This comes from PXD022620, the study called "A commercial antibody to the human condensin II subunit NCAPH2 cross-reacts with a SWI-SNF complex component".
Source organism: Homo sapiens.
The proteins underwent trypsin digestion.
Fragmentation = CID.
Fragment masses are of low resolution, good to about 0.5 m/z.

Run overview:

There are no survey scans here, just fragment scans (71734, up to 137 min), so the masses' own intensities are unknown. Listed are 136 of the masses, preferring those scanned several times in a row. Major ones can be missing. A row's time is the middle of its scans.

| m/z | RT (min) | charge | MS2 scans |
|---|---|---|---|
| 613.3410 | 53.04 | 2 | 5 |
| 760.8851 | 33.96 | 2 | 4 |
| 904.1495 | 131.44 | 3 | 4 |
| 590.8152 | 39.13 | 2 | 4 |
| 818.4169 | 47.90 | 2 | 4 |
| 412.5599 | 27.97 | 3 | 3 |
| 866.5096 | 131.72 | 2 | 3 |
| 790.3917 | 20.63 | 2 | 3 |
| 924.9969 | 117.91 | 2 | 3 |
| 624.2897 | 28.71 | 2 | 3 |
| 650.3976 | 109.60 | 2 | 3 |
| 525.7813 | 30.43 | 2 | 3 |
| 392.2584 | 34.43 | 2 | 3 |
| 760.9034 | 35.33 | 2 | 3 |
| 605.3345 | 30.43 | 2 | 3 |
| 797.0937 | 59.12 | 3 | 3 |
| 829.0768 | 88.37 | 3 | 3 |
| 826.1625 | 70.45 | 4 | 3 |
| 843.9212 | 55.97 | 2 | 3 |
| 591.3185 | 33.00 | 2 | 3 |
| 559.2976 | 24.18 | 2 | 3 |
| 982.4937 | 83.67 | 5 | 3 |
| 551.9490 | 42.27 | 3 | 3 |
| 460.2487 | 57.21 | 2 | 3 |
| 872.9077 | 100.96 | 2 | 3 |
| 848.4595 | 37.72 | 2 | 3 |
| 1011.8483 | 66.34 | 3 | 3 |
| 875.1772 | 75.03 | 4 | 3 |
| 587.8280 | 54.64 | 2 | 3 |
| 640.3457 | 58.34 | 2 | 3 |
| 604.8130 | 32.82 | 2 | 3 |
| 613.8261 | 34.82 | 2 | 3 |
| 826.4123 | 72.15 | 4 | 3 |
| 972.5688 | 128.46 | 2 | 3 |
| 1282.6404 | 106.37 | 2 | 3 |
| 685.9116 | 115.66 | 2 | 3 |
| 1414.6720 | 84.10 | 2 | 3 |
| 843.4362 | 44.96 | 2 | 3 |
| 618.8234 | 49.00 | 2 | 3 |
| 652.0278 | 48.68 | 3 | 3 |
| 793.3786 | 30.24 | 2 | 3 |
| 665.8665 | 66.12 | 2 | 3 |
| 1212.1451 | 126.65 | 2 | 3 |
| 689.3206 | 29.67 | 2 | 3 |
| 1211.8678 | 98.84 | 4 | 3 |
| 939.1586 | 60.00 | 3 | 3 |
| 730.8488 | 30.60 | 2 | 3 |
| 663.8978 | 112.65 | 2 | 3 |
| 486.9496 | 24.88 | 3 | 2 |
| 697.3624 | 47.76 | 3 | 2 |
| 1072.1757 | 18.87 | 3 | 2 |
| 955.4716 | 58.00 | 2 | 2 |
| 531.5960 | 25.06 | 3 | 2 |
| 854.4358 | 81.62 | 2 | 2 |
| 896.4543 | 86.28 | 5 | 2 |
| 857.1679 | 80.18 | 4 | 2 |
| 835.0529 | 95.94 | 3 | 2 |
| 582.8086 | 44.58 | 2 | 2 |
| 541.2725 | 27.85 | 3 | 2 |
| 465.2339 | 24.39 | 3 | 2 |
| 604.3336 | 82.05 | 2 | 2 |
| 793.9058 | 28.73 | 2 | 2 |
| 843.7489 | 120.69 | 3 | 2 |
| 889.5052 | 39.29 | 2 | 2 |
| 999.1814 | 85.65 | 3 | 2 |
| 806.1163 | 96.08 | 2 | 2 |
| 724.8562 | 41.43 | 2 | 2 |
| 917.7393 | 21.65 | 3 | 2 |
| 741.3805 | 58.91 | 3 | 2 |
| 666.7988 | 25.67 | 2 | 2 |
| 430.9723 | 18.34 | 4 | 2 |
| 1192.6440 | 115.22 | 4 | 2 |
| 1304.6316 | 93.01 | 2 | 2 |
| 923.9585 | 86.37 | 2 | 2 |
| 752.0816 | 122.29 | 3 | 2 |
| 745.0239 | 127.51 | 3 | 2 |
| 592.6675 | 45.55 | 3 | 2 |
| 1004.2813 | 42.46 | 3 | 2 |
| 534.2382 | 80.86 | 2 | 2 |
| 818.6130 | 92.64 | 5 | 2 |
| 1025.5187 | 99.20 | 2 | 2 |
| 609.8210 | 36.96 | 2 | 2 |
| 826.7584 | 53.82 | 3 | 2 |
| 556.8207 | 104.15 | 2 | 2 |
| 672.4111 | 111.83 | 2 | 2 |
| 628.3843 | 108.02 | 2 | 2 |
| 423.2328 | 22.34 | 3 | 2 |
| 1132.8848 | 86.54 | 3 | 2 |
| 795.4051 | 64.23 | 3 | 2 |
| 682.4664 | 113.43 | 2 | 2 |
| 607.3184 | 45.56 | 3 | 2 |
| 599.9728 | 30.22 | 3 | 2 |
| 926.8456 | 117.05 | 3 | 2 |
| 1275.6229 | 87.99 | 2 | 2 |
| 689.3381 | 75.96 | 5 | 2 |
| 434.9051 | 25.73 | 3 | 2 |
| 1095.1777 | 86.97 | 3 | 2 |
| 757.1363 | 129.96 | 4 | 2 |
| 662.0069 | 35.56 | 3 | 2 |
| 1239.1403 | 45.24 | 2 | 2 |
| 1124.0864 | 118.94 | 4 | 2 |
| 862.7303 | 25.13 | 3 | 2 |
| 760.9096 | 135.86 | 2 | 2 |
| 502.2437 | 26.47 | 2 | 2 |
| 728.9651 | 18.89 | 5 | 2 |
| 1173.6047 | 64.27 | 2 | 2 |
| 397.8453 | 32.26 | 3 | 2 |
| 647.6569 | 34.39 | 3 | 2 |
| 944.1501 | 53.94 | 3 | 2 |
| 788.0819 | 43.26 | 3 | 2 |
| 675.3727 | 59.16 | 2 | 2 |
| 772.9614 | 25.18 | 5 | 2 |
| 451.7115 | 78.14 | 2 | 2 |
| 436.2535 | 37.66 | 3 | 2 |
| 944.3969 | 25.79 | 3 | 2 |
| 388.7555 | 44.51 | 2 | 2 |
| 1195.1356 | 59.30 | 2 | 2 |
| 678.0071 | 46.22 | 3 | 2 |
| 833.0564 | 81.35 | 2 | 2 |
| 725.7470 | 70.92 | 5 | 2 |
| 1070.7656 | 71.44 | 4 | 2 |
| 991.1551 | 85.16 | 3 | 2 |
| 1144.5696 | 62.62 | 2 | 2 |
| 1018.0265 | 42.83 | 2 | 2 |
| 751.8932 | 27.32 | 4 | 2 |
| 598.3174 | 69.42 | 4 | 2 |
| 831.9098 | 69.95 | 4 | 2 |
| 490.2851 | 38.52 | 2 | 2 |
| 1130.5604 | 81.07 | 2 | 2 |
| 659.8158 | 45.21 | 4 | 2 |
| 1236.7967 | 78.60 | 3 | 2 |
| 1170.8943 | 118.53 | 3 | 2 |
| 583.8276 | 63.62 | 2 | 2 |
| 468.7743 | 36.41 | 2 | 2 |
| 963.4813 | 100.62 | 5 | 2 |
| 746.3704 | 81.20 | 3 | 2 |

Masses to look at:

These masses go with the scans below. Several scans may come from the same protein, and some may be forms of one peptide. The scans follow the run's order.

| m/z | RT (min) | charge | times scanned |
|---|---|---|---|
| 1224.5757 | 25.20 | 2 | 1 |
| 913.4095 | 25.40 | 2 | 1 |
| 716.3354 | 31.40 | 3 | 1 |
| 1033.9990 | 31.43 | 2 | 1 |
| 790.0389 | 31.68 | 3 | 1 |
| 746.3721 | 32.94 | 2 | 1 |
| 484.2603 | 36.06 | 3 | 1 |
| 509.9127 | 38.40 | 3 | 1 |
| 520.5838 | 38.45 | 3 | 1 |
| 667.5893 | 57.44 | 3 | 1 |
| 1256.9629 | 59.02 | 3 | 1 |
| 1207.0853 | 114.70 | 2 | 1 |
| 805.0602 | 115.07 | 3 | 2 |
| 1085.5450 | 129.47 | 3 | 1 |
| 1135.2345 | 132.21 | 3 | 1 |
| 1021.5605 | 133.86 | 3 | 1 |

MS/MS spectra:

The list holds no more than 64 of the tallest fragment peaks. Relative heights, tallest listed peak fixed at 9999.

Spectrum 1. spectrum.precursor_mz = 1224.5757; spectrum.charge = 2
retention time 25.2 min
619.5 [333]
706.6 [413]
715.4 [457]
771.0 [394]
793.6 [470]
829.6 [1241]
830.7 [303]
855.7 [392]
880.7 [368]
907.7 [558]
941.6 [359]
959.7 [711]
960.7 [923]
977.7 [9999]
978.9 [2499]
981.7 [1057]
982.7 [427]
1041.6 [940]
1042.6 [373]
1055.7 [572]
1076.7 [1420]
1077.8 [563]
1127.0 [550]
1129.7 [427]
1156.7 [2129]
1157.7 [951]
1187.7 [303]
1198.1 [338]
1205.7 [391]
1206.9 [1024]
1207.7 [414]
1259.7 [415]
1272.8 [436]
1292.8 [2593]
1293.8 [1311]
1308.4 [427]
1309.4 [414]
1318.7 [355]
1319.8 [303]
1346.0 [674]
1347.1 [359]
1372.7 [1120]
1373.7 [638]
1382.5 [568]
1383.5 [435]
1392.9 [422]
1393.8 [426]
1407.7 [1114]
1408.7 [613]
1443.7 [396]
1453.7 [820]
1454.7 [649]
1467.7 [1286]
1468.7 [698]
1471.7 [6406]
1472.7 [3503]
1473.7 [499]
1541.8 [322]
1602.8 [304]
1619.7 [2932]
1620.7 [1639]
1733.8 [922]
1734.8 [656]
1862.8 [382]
Peak identities: y6 (619.5), y7 +S (706.6), y8 +S (793.6), y10 +PS (977.7), y11 +V (1076.7), y12 +E (1205.7), y13 +S (1292.8), y14 +D (1407.7), y16 +PD (1619.7), y17 +N (1733.8), b7 (715.4), b8 +N (829.6), b10 +PD (1041.6), b11 +D (1156.7), b13 +SE (1372.7), b14 +V (1471.7), y10-H2O (959.7), y12-H2O (1187.7), y16-NH3 (1602.8), b14-H2O (1453.7), a14 (1443.7), b8 M+1 (830.7), y10 M+1 (978.9), b10 M+1 (1042.6), y11 M+1 (1077.8), b11 M+1 (1157.7), y13 M+1 (1293.8), b13 M+1 (1373.7), y14 M+1 (1408.7), b14 M+1 (1472.7), y16 M+1 (1620.7), y17 M+1 (1734.8)
Best candidate: GKLSAEENPDDSEVPSSSGINSTK (confidence 99%)
From: General transcription factor 3C polypeptide 3 (GTF3C3, Q9Y5Q9)

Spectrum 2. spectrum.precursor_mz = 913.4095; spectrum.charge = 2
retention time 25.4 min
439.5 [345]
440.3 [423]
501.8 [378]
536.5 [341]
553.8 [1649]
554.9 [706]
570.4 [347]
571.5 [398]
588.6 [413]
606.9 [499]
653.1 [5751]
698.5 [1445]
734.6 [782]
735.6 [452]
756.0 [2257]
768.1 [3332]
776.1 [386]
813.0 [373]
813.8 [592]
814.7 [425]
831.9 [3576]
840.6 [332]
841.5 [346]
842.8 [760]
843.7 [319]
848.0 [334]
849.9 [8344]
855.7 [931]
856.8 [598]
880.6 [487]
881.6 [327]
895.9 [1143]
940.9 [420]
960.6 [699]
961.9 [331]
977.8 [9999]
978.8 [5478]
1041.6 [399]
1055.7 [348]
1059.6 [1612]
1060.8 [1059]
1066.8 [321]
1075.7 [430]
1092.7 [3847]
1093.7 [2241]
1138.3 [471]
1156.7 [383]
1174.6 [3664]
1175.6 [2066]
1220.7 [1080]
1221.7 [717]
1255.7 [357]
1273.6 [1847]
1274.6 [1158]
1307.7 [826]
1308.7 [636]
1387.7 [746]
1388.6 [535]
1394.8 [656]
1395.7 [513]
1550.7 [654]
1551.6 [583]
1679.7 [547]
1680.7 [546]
Peak identities: y3 +YEK (439.5), y7 (880.6), y8 +P (977.8), y9 +D (1092.7), y10 +K (1220.7), y11 +S (1307.7), y12 +S (1394.8), y14++ +DD (813.0), b8 (734.6), b11 +DPI (1059.6), b12 +D (1174.6), b13 +V (1273.6), b14 +N (1387.7), b15 +Y (1550.7), b16 +E (1679.7), y4-NH3 (536.5), y8-NH3 (960.6), y9-NH3 (1075.7), b11-H2O (1041.6), b12-H2O (1156.7), b13-H2O (1255.7), b8 M+1 (735.6), y7 M+1 (881.6), y8 M+1 (978.8), y9 M+1 (1093.7), b12 M+1 (1175.6), y10 M+1 (1221.7), b13 M+1 (1274.6), y11 M+1 (1308.7), b14 M+1 (1388.6), y12 M+1 (1395.7), b15 M+1 (1551.6), b16 M+1 (1680.7)
Best candidate: GGSDDSSKDPIDVNYEK (confidence 99%)
From: Poly [ADP-ribose] polymerase 1 (PARP1, P09874)

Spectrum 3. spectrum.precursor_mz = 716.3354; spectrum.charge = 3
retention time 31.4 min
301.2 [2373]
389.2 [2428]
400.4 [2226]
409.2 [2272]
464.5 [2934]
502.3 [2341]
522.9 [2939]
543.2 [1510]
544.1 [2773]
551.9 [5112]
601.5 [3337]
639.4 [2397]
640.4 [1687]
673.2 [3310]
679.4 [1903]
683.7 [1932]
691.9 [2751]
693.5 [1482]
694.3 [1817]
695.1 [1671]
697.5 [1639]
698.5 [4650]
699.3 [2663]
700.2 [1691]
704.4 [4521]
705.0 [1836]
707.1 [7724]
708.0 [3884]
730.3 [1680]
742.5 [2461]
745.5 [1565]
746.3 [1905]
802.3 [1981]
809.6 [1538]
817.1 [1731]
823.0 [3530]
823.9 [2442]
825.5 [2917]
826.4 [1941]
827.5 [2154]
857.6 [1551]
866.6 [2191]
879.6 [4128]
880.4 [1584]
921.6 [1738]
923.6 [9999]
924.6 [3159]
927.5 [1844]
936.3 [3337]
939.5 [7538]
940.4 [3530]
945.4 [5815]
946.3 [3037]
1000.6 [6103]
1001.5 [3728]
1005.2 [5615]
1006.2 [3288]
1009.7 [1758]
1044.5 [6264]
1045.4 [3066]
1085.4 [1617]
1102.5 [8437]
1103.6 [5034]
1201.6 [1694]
Peak identities: y3 +LEK (389.2), y4 +I (502.3), y5 +H (639.4), y7 +DA (825.5), y8 +N (939.5), y9 +Y (1102.5), y9++ (551.9), y10 +V (1201.6), y10++ (601.5), y15++ (866.6), y16++ +N (923.6), y17++ +Y (1005.2), b2 +HY (301.2), b4 +NE (544.1), b5 +E (673.2), b6 +G (730.3), b7++ +S (409.2), b8 +Q (945.4), b9 +V (1044.5), b9++ (522.9), b14++ (823.0), b15++ +I (879.6), b16++ +L (936.3), b17++ +E (1000.6), b13-H2O++ (745.5), y7 M+1 (826.4), y8 M+1 (940.4), b8 M+1 (946.3), b9 M+1 (1045.4), y9 M+1 (1103.6)
Best candidate: HYNEEGSQVYNDAHILEK as its M+1 isotope (confidence 90%); M[Oxidation]EIGPVSSSRFGHYYDASK (confidence 5%)
More than one peptide fits the precursor and some of the fragments.
From: Protein polybromo-1 (PBRM1, Q86U86)

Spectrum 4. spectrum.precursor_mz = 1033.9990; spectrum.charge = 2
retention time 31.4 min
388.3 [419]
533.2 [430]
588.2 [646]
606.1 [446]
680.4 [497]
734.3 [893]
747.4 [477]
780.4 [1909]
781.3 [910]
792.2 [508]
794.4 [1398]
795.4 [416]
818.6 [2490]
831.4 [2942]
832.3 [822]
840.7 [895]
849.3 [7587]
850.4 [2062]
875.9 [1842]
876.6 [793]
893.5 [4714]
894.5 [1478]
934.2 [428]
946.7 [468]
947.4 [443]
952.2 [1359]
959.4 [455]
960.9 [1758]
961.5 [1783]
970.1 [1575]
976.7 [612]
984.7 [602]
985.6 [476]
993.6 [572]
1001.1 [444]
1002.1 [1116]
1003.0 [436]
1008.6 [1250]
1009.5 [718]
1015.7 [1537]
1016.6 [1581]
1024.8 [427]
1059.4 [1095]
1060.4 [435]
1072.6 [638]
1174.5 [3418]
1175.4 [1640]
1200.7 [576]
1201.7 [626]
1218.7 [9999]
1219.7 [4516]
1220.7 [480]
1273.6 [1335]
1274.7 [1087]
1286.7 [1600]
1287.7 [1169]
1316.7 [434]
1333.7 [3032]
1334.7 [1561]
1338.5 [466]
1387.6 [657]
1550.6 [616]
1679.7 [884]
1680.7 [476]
Against scan 2, this peptide measures about 241.18 Da heavier. Recurring here: that scan's b8, b11, b12, b13, b14, b15 and b16. Moved by the same mass: scan 2's y3 to 680.4 (y5 here), y8 to 1218.7 (y10 here), y9 to 1333.7 (y11 here).
Peak identities: y3 +KLK (388.3), y5 +YE (680.4), y6 +N (794.4), y7 +V (893.5), y8 +D (1008.6), y10 +PI (1218.7), y11 +D (1333.7), y14++ +SSK (818.6), y15++ +D (875.9), b7 (606.1), b8 +K (734.3), b9 +D (849.3), b11 +PI (1059.4), b12 +D (1174.5), b13 +V (1273.6), b14 +N (1387.6), b15 +Y (1550.6), b16 +E (1679.7), b18++ +KL (960.9), y7-NH3 (876.6), y10-H2O (1200.7), y10-NH3 (1201.7), y11-NH3 (1316.7), b7-H2O (588.2), b9-H2O or b16-H2O++ (831.4), y6 M+1 (795.4), b9 M+1 (850.4), y7 M+1 (894.5), y8 M+1 (1009.5), b11 M+1 (1060.4), b12 M+1 (1175.4), y10 M+1 (1219.7), b13 M+1 (1274.7), y11 M+1 (1334.7), b16 M+1 (1680.7)
Best candidate: GGSDDSSKDPIDVNYEKLK (confidence 99%)
From: Poly [ADP-ribose] polymerase 1 (PARP1, P09874)

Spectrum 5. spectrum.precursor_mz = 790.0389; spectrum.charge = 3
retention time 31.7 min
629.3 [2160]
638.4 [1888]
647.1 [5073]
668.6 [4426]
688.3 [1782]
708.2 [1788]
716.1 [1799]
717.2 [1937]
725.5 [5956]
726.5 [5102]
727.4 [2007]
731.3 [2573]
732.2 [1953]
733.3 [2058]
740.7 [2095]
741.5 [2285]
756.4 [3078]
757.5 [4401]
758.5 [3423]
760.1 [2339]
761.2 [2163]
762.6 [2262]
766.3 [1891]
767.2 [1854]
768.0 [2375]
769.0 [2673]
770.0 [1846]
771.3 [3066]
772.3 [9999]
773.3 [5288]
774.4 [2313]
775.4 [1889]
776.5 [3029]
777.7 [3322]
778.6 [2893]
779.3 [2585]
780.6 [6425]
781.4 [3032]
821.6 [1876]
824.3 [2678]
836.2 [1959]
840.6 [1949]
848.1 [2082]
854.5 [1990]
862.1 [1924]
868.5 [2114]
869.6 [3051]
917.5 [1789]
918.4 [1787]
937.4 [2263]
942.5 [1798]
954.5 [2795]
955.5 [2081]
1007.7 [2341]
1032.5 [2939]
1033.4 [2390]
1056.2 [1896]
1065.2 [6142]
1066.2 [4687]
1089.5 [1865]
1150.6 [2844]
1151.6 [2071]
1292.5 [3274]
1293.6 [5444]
Peak identities: none made
Best candidate: not identified

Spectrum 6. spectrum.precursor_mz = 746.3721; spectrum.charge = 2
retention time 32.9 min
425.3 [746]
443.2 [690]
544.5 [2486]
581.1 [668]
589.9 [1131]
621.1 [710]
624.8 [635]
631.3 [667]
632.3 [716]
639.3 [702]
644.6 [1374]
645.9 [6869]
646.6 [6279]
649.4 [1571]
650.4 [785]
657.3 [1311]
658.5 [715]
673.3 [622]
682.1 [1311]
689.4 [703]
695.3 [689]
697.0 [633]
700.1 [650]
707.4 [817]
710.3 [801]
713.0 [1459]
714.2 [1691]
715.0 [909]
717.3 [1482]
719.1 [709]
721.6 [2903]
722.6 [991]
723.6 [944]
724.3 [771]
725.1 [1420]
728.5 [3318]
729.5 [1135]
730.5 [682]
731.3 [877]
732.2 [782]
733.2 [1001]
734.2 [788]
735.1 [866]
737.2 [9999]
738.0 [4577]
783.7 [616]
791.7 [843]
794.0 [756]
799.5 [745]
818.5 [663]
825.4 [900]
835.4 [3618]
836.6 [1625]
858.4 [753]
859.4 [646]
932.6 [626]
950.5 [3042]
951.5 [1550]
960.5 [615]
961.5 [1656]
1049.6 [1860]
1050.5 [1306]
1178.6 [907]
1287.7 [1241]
Peak identities: y6 (649.4), y7 +W (835.4), y8 +D (950.5), y9 +V (1049.6), y10 +E (1178.6), y10++ (589.9), y12++ +AL (682.1), b4 (443.2), b6 +VD (657.3), y6-H2O (631.3), y6-NH3 (632.3), y7-NH3 (818.5), y8-H2O (932.6), b4-H2O (425.3), b6-H2O (639.3), b7-H2O (825.4), prec-H2O++ (737.2), y6 M+1 (650.4), y7 M+1 (836.6), y8 M+1 (951.5), y9 M+1 (1050.5)
Best candidate: EALEVDWSSEKAK (confidence 99%)
From: SUMO-activating enzyme subunit 1 (SAE1, Q9UBE0)

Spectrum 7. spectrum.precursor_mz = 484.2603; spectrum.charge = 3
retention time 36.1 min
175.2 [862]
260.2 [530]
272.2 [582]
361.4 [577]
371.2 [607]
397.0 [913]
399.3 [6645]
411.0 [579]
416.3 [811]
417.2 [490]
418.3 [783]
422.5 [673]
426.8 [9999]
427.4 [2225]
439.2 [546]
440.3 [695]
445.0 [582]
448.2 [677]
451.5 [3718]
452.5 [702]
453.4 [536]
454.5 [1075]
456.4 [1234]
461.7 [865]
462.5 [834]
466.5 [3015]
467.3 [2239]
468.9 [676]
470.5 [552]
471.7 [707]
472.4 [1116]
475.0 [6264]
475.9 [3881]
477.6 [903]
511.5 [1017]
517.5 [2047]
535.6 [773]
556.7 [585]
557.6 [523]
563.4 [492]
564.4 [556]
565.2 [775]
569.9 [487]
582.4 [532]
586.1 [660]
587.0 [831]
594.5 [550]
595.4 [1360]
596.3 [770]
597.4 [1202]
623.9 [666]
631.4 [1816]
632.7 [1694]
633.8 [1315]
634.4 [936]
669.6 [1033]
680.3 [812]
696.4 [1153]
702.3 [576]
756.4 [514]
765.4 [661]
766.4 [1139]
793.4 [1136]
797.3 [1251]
Peak identities: y2 +LK (260.2), y3 +H (397.0), y5 +MC (631.4), y6 +A (702.3), y12++ (669.6), b3 +LAS (272.2)
Best candidate: LASHLNLAMCHLK (confidence 90%)
From: Peptidyl-prolyl cis-trans isomerase FKBP4 (FKBP4, Q02790)

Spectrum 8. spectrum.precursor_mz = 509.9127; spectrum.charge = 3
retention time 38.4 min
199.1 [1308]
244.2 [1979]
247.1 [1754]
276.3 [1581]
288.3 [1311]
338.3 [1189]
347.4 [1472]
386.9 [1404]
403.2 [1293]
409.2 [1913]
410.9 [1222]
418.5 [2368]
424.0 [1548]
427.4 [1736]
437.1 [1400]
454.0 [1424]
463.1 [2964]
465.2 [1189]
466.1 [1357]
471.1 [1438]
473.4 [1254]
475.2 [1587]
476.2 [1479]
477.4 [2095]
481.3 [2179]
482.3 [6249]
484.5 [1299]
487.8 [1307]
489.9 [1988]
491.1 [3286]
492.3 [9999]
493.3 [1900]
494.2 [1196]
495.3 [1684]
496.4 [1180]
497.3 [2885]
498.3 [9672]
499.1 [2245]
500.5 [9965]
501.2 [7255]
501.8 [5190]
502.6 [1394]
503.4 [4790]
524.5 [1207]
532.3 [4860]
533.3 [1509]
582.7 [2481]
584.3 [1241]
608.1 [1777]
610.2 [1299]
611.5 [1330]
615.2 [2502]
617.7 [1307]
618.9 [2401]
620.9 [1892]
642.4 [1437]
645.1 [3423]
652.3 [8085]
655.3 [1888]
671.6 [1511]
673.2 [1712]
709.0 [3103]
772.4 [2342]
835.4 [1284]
Peak identities: y2 +LR (288.3), y3 +D (403.2), y4 +E (532.3), y5 +L (645.1), y7 +SC (835.4), y8++ +A (454.0), b5++ (276.3), b7++ +AA (347.4), b12++ (620.9)
Best candidate: EQHGVAASCLEDLR (confidence 90%)
From: DNA fragmentation factor subunit alpha (DFFA, O00273)

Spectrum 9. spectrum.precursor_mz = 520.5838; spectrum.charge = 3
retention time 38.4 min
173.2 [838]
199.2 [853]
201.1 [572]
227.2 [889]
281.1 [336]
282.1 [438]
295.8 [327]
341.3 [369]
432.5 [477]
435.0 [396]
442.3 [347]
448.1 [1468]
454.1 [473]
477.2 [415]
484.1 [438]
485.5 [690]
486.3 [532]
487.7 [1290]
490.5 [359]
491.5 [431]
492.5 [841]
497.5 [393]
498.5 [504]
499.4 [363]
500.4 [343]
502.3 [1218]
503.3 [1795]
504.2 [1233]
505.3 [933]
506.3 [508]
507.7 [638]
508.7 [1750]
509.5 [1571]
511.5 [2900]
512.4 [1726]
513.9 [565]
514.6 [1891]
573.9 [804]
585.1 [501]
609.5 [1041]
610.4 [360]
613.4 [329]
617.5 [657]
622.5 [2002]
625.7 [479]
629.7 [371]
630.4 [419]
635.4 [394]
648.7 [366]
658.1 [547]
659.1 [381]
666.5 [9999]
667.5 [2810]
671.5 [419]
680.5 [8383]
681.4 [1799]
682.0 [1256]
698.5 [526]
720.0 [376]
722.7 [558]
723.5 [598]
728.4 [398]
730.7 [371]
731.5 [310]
Peak identities: none made
Best candidate: unidentified

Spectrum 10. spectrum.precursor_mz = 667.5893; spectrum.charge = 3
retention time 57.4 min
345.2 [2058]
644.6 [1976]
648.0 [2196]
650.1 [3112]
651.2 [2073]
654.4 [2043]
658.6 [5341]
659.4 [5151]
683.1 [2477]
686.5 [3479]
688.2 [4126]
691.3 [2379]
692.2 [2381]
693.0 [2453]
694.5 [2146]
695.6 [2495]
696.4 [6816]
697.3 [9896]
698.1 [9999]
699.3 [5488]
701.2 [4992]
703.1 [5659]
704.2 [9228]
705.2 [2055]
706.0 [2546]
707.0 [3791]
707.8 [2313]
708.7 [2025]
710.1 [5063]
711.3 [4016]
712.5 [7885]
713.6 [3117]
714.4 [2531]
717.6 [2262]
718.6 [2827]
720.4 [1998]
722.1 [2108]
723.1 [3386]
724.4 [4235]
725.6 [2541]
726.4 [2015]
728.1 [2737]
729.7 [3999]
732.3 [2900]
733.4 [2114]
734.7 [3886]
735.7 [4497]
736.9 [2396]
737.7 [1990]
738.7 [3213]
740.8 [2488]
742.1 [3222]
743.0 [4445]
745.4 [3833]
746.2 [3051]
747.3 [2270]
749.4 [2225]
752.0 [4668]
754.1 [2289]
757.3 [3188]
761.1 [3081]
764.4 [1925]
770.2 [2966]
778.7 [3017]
Peak identities: none made
Best candidate: no peptide assigned

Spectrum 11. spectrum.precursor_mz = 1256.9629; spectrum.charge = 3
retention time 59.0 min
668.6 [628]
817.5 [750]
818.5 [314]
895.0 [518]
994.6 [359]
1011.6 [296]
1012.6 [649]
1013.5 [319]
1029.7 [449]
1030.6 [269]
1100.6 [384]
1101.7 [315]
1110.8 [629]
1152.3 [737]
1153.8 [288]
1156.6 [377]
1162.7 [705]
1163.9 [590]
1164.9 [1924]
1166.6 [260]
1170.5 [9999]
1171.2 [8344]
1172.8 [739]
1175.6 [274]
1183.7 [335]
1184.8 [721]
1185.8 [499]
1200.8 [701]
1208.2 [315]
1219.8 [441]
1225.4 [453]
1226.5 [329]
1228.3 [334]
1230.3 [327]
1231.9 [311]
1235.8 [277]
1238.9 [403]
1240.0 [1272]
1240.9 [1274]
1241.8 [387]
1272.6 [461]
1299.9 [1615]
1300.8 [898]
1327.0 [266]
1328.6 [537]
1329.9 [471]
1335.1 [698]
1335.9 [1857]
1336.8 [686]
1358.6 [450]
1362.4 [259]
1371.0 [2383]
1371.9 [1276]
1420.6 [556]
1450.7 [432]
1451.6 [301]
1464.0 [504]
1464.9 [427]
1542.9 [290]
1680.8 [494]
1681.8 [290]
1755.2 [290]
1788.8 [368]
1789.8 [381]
Peak identities: y11 (1162.7), y14 +NSS (1450.7), y24++ (1152.3), y25++ +P (1200.8), y27++ +TP (1299.9), y28++ +A (1335.1), y29++ +A (1371.0), y31++ +SV (1464.0), y33++ +SA (1542.9), y37++ (1755.2), y37+++ (1170.5), b10 (1029.7), b11 +A (1100.6), b13 +AT (1272.6), b24++ (1110.8), b10-H2O (1011.6), y11 M+1 (1163.9), y14 M+1 (1451.6)
Best candidate: IFPPETSASVAATPPPSTASAPAAVNSSASADKPLSN[Deamidated]MK (confidence 45%); IFPPETSASVAATPPPSTASAPAAVN[Deamidated]SSASADKPLSNMK (confidence 30%)
Same sequence; the site is what is uncertain.
From: Poly [ADP-ribose] polymerase 1 (PARP1, P09874), if the peptide is right

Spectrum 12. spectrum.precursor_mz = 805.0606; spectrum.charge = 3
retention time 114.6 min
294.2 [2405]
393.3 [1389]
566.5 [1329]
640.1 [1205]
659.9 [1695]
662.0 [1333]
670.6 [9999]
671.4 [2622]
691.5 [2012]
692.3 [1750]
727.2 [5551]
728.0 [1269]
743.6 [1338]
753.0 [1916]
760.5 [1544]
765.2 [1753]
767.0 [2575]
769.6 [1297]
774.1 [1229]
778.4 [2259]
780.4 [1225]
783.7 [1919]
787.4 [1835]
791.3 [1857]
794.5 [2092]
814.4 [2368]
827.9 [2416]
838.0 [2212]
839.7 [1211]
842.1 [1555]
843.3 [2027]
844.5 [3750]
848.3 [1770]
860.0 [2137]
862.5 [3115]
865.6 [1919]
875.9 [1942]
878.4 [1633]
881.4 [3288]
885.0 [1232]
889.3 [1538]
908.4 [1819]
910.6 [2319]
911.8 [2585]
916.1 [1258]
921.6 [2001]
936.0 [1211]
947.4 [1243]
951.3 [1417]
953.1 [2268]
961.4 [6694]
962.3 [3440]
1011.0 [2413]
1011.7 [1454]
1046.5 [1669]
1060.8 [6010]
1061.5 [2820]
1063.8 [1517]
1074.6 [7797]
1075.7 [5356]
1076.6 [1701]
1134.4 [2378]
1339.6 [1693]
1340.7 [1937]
Peak identities: y2 +FK (294.2), y3 +V (393.3), y6 +GQL (691.5), y7 +S (778.4), y8 +C (881.4), y12 (1339.6), y12++ (670.6), y13++ +L (727.2), y14++ +L (783.7), b9 (848.3), b10 +L (961.4), b11 +L (1074.6), b15++ (767.0), b20++ (1011.0), b21++ +V (1060.8), b22++ +F (1134.4), b10 M+1 (962.3), b11 M+1 (1075.7)
Best candidate: VADGMVFGALLPCEECSGQLVFK (confidence 90%)
From: Poly [ADP-ribose] polymerase 1 (PARP1, P09874)

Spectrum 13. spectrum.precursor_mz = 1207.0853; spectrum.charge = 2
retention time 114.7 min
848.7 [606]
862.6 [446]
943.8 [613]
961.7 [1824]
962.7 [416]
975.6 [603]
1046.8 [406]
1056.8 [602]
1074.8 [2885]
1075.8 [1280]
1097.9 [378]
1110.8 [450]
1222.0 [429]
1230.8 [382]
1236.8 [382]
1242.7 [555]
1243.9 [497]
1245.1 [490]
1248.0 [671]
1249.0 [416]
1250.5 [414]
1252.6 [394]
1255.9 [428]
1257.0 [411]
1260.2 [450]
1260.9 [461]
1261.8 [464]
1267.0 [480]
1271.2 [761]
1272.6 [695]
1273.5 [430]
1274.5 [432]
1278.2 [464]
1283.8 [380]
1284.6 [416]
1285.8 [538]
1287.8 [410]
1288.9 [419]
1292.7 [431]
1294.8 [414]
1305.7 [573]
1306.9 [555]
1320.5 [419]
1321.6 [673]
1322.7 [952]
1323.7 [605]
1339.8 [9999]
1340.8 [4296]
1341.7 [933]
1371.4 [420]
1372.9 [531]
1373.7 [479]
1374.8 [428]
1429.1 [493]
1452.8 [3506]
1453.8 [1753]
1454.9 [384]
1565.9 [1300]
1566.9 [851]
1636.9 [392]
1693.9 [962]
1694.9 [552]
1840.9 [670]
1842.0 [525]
Same neutral mass as scan 12, in a different charge state and at about the same time. The peaks in common include that scan's b10, b11 and y12.
Peak identities: y11 (1242.7), y12 +P (1339.8), y13 +L (1452.8), y14 +L (1565.9), y15 +A (1636.9), y16 +G (1693.9), b10 (961.7), b11 +L (1074.8), y12-NH3 (1322.7), b11-H2O (1056.8), b10 M+1 (962.7), b11 M+1 (1075.8), y11 M+1 (1243.9), y12-NH3 M+1 (1323.7), y12 M+1 (1340.8), y13 M+1 (1453.8), y14 M+1 (1566.9)
Best candidate: VADGMVFGALLPCEECSGQLVFK (confidence 90%)
From: Poly [ADP-ribose] polymerase 1 (PARP1, P09874)

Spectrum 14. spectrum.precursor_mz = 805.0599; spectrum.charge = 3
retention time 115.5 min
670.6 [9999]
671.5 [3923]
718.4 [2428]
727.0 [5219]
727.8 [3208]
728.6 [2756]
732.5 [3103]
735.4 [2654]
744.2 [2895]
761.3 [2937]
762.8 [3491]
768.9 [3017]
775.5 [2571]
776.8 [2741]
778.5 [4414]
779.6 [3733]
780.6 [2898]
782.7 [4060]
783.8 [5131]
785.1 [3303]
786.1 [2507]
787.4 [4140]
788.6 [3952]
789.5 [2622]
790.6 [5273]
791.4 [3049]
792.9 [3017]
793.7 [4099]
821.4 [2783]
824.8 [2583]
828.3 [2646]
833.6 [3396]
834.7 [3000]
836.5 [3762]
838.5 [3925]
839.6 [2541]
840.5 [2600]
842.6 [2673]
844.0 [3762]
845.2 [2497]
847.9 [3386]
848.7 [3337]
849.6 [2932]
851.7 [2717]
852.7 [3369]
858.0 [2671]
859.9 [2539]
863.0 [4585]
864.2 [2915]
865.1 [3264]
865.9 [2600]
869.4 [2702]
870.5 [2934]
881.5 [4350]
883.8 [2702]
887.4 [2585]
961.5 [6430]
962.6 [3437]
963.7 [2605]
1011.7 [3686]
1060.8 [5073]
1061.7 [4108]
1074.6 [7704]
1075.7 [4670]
The same precursor as scan 12. The peaks in common include scan 12's b10, b11, b21++, y7, y8, y12++ and y13++.
Peak identities: y7 (778.5), y8 +C (881.5), y12++ (670.6), y13++ +L (727.0), b10 (961.5), b11 +L (1074.6), b21++ (1060.8), b10 M+1 (962.6), b11 M+1 (1075.7)
Best candidate: VADGMVFGALLPCEECSGQLVFK (confidence 90%)
From: Poly [ADP-ribose] polymerase 1 (PARP1, P09874)

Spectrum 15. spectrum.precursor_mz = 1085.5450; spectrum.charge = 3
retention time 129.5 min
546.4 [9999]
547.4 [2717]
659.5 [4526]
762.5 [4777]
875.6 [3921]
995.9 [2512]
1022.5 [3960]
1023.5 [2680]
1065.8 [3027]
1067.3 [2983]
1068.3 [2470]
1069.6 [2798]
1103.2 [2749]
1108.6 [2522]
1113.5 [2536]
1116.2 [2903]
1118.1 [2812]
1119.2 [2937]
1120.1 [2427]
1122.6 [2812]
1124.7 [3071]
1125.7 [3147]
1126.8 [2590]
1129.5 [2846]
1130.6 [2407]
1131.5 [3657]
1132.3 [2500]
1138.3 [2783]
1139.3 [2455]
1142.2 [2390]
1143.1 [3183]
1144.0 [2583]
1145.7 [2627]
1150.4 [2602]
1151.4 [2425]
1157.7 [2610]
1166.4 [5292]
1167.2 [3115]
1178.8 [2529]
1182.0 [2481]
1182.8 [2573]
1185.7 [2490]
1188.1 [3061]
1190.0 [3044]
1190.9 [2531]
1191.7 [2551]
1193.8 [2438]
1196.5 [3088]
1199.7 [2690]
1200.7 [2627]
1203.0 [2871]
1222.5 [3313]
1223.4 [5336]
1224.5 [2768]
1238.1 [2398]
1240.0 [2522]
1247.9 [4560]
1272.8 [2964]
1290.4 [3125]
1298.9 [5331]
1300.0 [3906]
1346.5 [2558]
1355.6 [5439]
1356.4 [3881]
Peak identities: y5 (546.4), y6 +L (659.5), y7 +C (762.5), y8 +L (875.6), y9 +F (1022.5), y10 +Y (1185.7), y21++ (1166.4), y22++ +L (1222.5), b11 (1124.7), b24++ (1298.9), b25++ +L (1355.6), y5 M+1 (547.4), y9 M+1 (1023.5)
Best candidate: SLTPVTLVLAEDGTIVDDDDYFLCLPSNTK (confidence 90%)
From: DNA fragmentation factor subunit alpha (DFFA, O00273)

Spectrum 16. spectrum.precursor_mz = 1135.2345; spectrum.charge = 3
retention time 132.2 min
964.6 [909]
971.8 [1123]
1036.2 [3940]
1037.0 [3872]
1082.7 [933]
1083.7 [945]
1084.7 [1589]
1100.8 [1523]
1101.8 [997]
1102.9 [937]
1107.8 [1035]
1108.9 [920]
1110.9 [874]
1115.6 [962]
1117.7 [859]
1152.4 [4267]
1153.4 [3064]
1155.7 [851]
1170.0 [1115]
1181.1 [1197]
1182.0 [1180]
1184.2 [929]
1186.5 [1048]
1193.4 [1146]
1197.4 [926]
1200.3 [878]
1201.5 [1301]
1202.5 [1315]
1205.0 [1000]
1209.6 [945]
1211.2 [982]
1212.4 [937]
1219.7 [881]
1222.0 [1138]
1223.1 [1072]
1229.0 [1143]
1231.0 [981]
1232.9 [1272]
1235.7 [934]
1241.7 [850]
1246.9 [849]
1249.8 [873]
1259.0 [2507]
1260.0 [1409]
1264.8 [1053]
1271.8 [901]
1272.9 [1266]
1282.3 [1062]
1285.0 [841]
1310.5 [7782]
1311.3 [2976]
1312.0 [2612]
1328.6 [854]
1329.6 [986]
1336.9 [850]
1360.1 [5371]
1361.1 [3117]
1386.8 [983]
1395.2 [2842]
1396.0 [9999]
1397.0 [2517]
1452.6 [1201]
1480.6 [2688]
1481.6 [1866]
Peak identities: y21++ (1152.4), y24++ +CNV (1310.5), y25++ +V (1360.1), y26++ +A (1395.2), b22++ (1036.2)
Best candidate: SAGDLGIAVCNVPAASVEETADSTLCHILNLYR as its M+1 isotope (confidence 50%); SAGDLGIAVCNVPAASVEETADSTLCHILN[+0.9840]LYR (confidence 20%)
Either deamidation, or the instrument picked a heavier isotope.
From: C-terminal-binding protein 1 (CTBP1, Q13363), if the peptide is right

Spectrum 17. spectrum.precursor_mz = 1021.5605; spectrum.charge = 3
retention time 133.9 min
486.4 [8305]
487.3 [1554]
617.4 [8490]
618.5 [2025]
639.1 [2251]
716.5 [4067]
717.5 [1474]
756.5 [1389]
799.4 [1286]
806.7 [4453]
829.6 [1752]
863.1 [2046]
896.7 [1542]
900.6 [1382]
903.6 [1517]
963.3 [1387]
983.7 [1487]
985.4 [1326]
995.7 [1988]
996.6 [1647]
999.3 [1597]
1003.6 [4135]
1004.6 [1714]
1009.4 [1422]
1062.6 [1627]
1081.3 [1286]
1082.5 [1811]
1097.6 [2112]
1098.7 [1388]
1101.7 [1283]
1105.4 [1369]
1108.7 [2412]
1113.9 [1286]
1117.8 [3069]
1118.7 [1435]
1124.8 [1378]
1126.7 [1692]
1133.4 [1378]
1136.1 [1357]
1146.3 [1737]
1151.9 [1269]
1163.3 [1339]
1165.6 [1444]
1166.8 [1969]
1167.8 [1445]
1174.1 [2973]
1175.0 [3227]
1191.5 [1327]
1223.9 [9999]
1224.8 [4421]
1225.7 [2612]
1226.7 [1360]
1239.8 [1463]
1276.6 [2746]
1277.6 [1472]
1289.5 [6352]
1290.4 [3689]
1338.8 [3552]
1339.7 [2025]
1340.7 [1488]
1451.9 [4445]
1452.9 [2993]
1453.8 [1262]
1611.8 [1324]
Peak identities: y4 (486.4), y5 +M (617.4), y6 +V (716.5), y7 +L (829.6), y8 +A (900.6), y14 (1611.8), y14++ (806.7), y15++ +L (863.1), y17++ +QL (983.7), b8 (799.4), b11 +NIA (1097.6), b13 +QL (1338.8), b14 +L (1451.9), b17++ +PQE (903.6), b21++ (1117.8), b22++ +L (1174.1), b23++ +V (1223.9), b24++ +M (1289.5), b21-H2O++ (1108.7), y4 M+1 (487.3), y5 M+1 (618.5), y6 M+1 (717.5), b11 M+1 (1098.7), b13 M+1 (1339.7), b14 M+1 (1452.9)
Best candidate: LLAVEACVNIAQLLPQEDLEALVMPTLR (confidence 90%)
From: Serine/threonine-protein phosphatase 2A 65 kDa regulatory subunit A alpha isoform (PPP2R1A, P30153)

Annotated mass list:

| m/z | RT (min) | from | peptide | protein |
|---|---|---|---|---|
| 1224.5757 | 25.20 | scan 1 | GKLSAEENPDDSEVPSSSGINSTK | GTF3C3 |
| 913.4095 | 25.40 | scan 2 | GGSDDSSKDPIDVNYEK | PARP1 |
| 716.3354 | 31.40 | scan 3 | HYNEEGSQVYNDAHILEK as its M+1 isotope | PBRM1 |
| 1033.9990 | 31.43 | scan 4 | GGSDDSSKDPIDVNYEKLK | PARP1 |
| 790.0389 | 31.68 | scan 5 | unknown | - |
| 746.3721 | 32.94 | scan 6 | EALEVDWSSEKAK | SAE1 |
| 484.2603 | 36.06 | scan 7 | LASHLNLAMCHLK | FKBP4 |
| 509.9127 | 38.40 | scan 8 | EQHGVAASCLEDLR | DFFA |
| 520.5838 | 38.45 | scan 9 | unknown | - |
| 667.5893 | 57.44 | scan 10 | unknown | - |
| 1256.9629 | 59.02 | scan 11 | IFPPETSASVAATPPPSTASAPAAVNSSASADKPLSN[Deamidated]MK (only a guess) | PARP1, if the peptide is right |
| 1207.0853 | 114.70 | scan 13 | VADGMVFGALLPCEECSGQLVFK | PARP1 |
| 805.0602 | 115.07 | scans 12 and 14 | VADGMVFGALLPCEECSGQLVFK | PARP1 |
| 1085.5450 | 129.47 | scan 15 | SLTPVTLVLAEDGTIVDDDDYFLCLPSNTK | DFFA |
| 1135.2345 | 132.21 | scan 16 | SAGDLGIAVCNVPAASVEETADSTLCHILNLYR as its M+1 isotope (only a guess) | CTBP1, if the peptide is right |
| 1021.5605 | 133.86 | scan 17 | LLAVEACVNIAQLLPQEDLEALVMPTLR | PPP2R1A |

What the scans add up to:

- Scans 2, 4, 12, 13 and 14: 3 peptides of Poly [ADP-ribose] polymerase 1 (PARP1, P09874). These scans cover residues 283-305 and 780-798 of its 1014 residues. Scan 11 may belong here too.
- Scans 8 and 15: 2 peptides of DNA fragmentation factor subunit alpha (DFFA, O00273). These scans cover residues 30-43 and 55-84 of its 331 residues.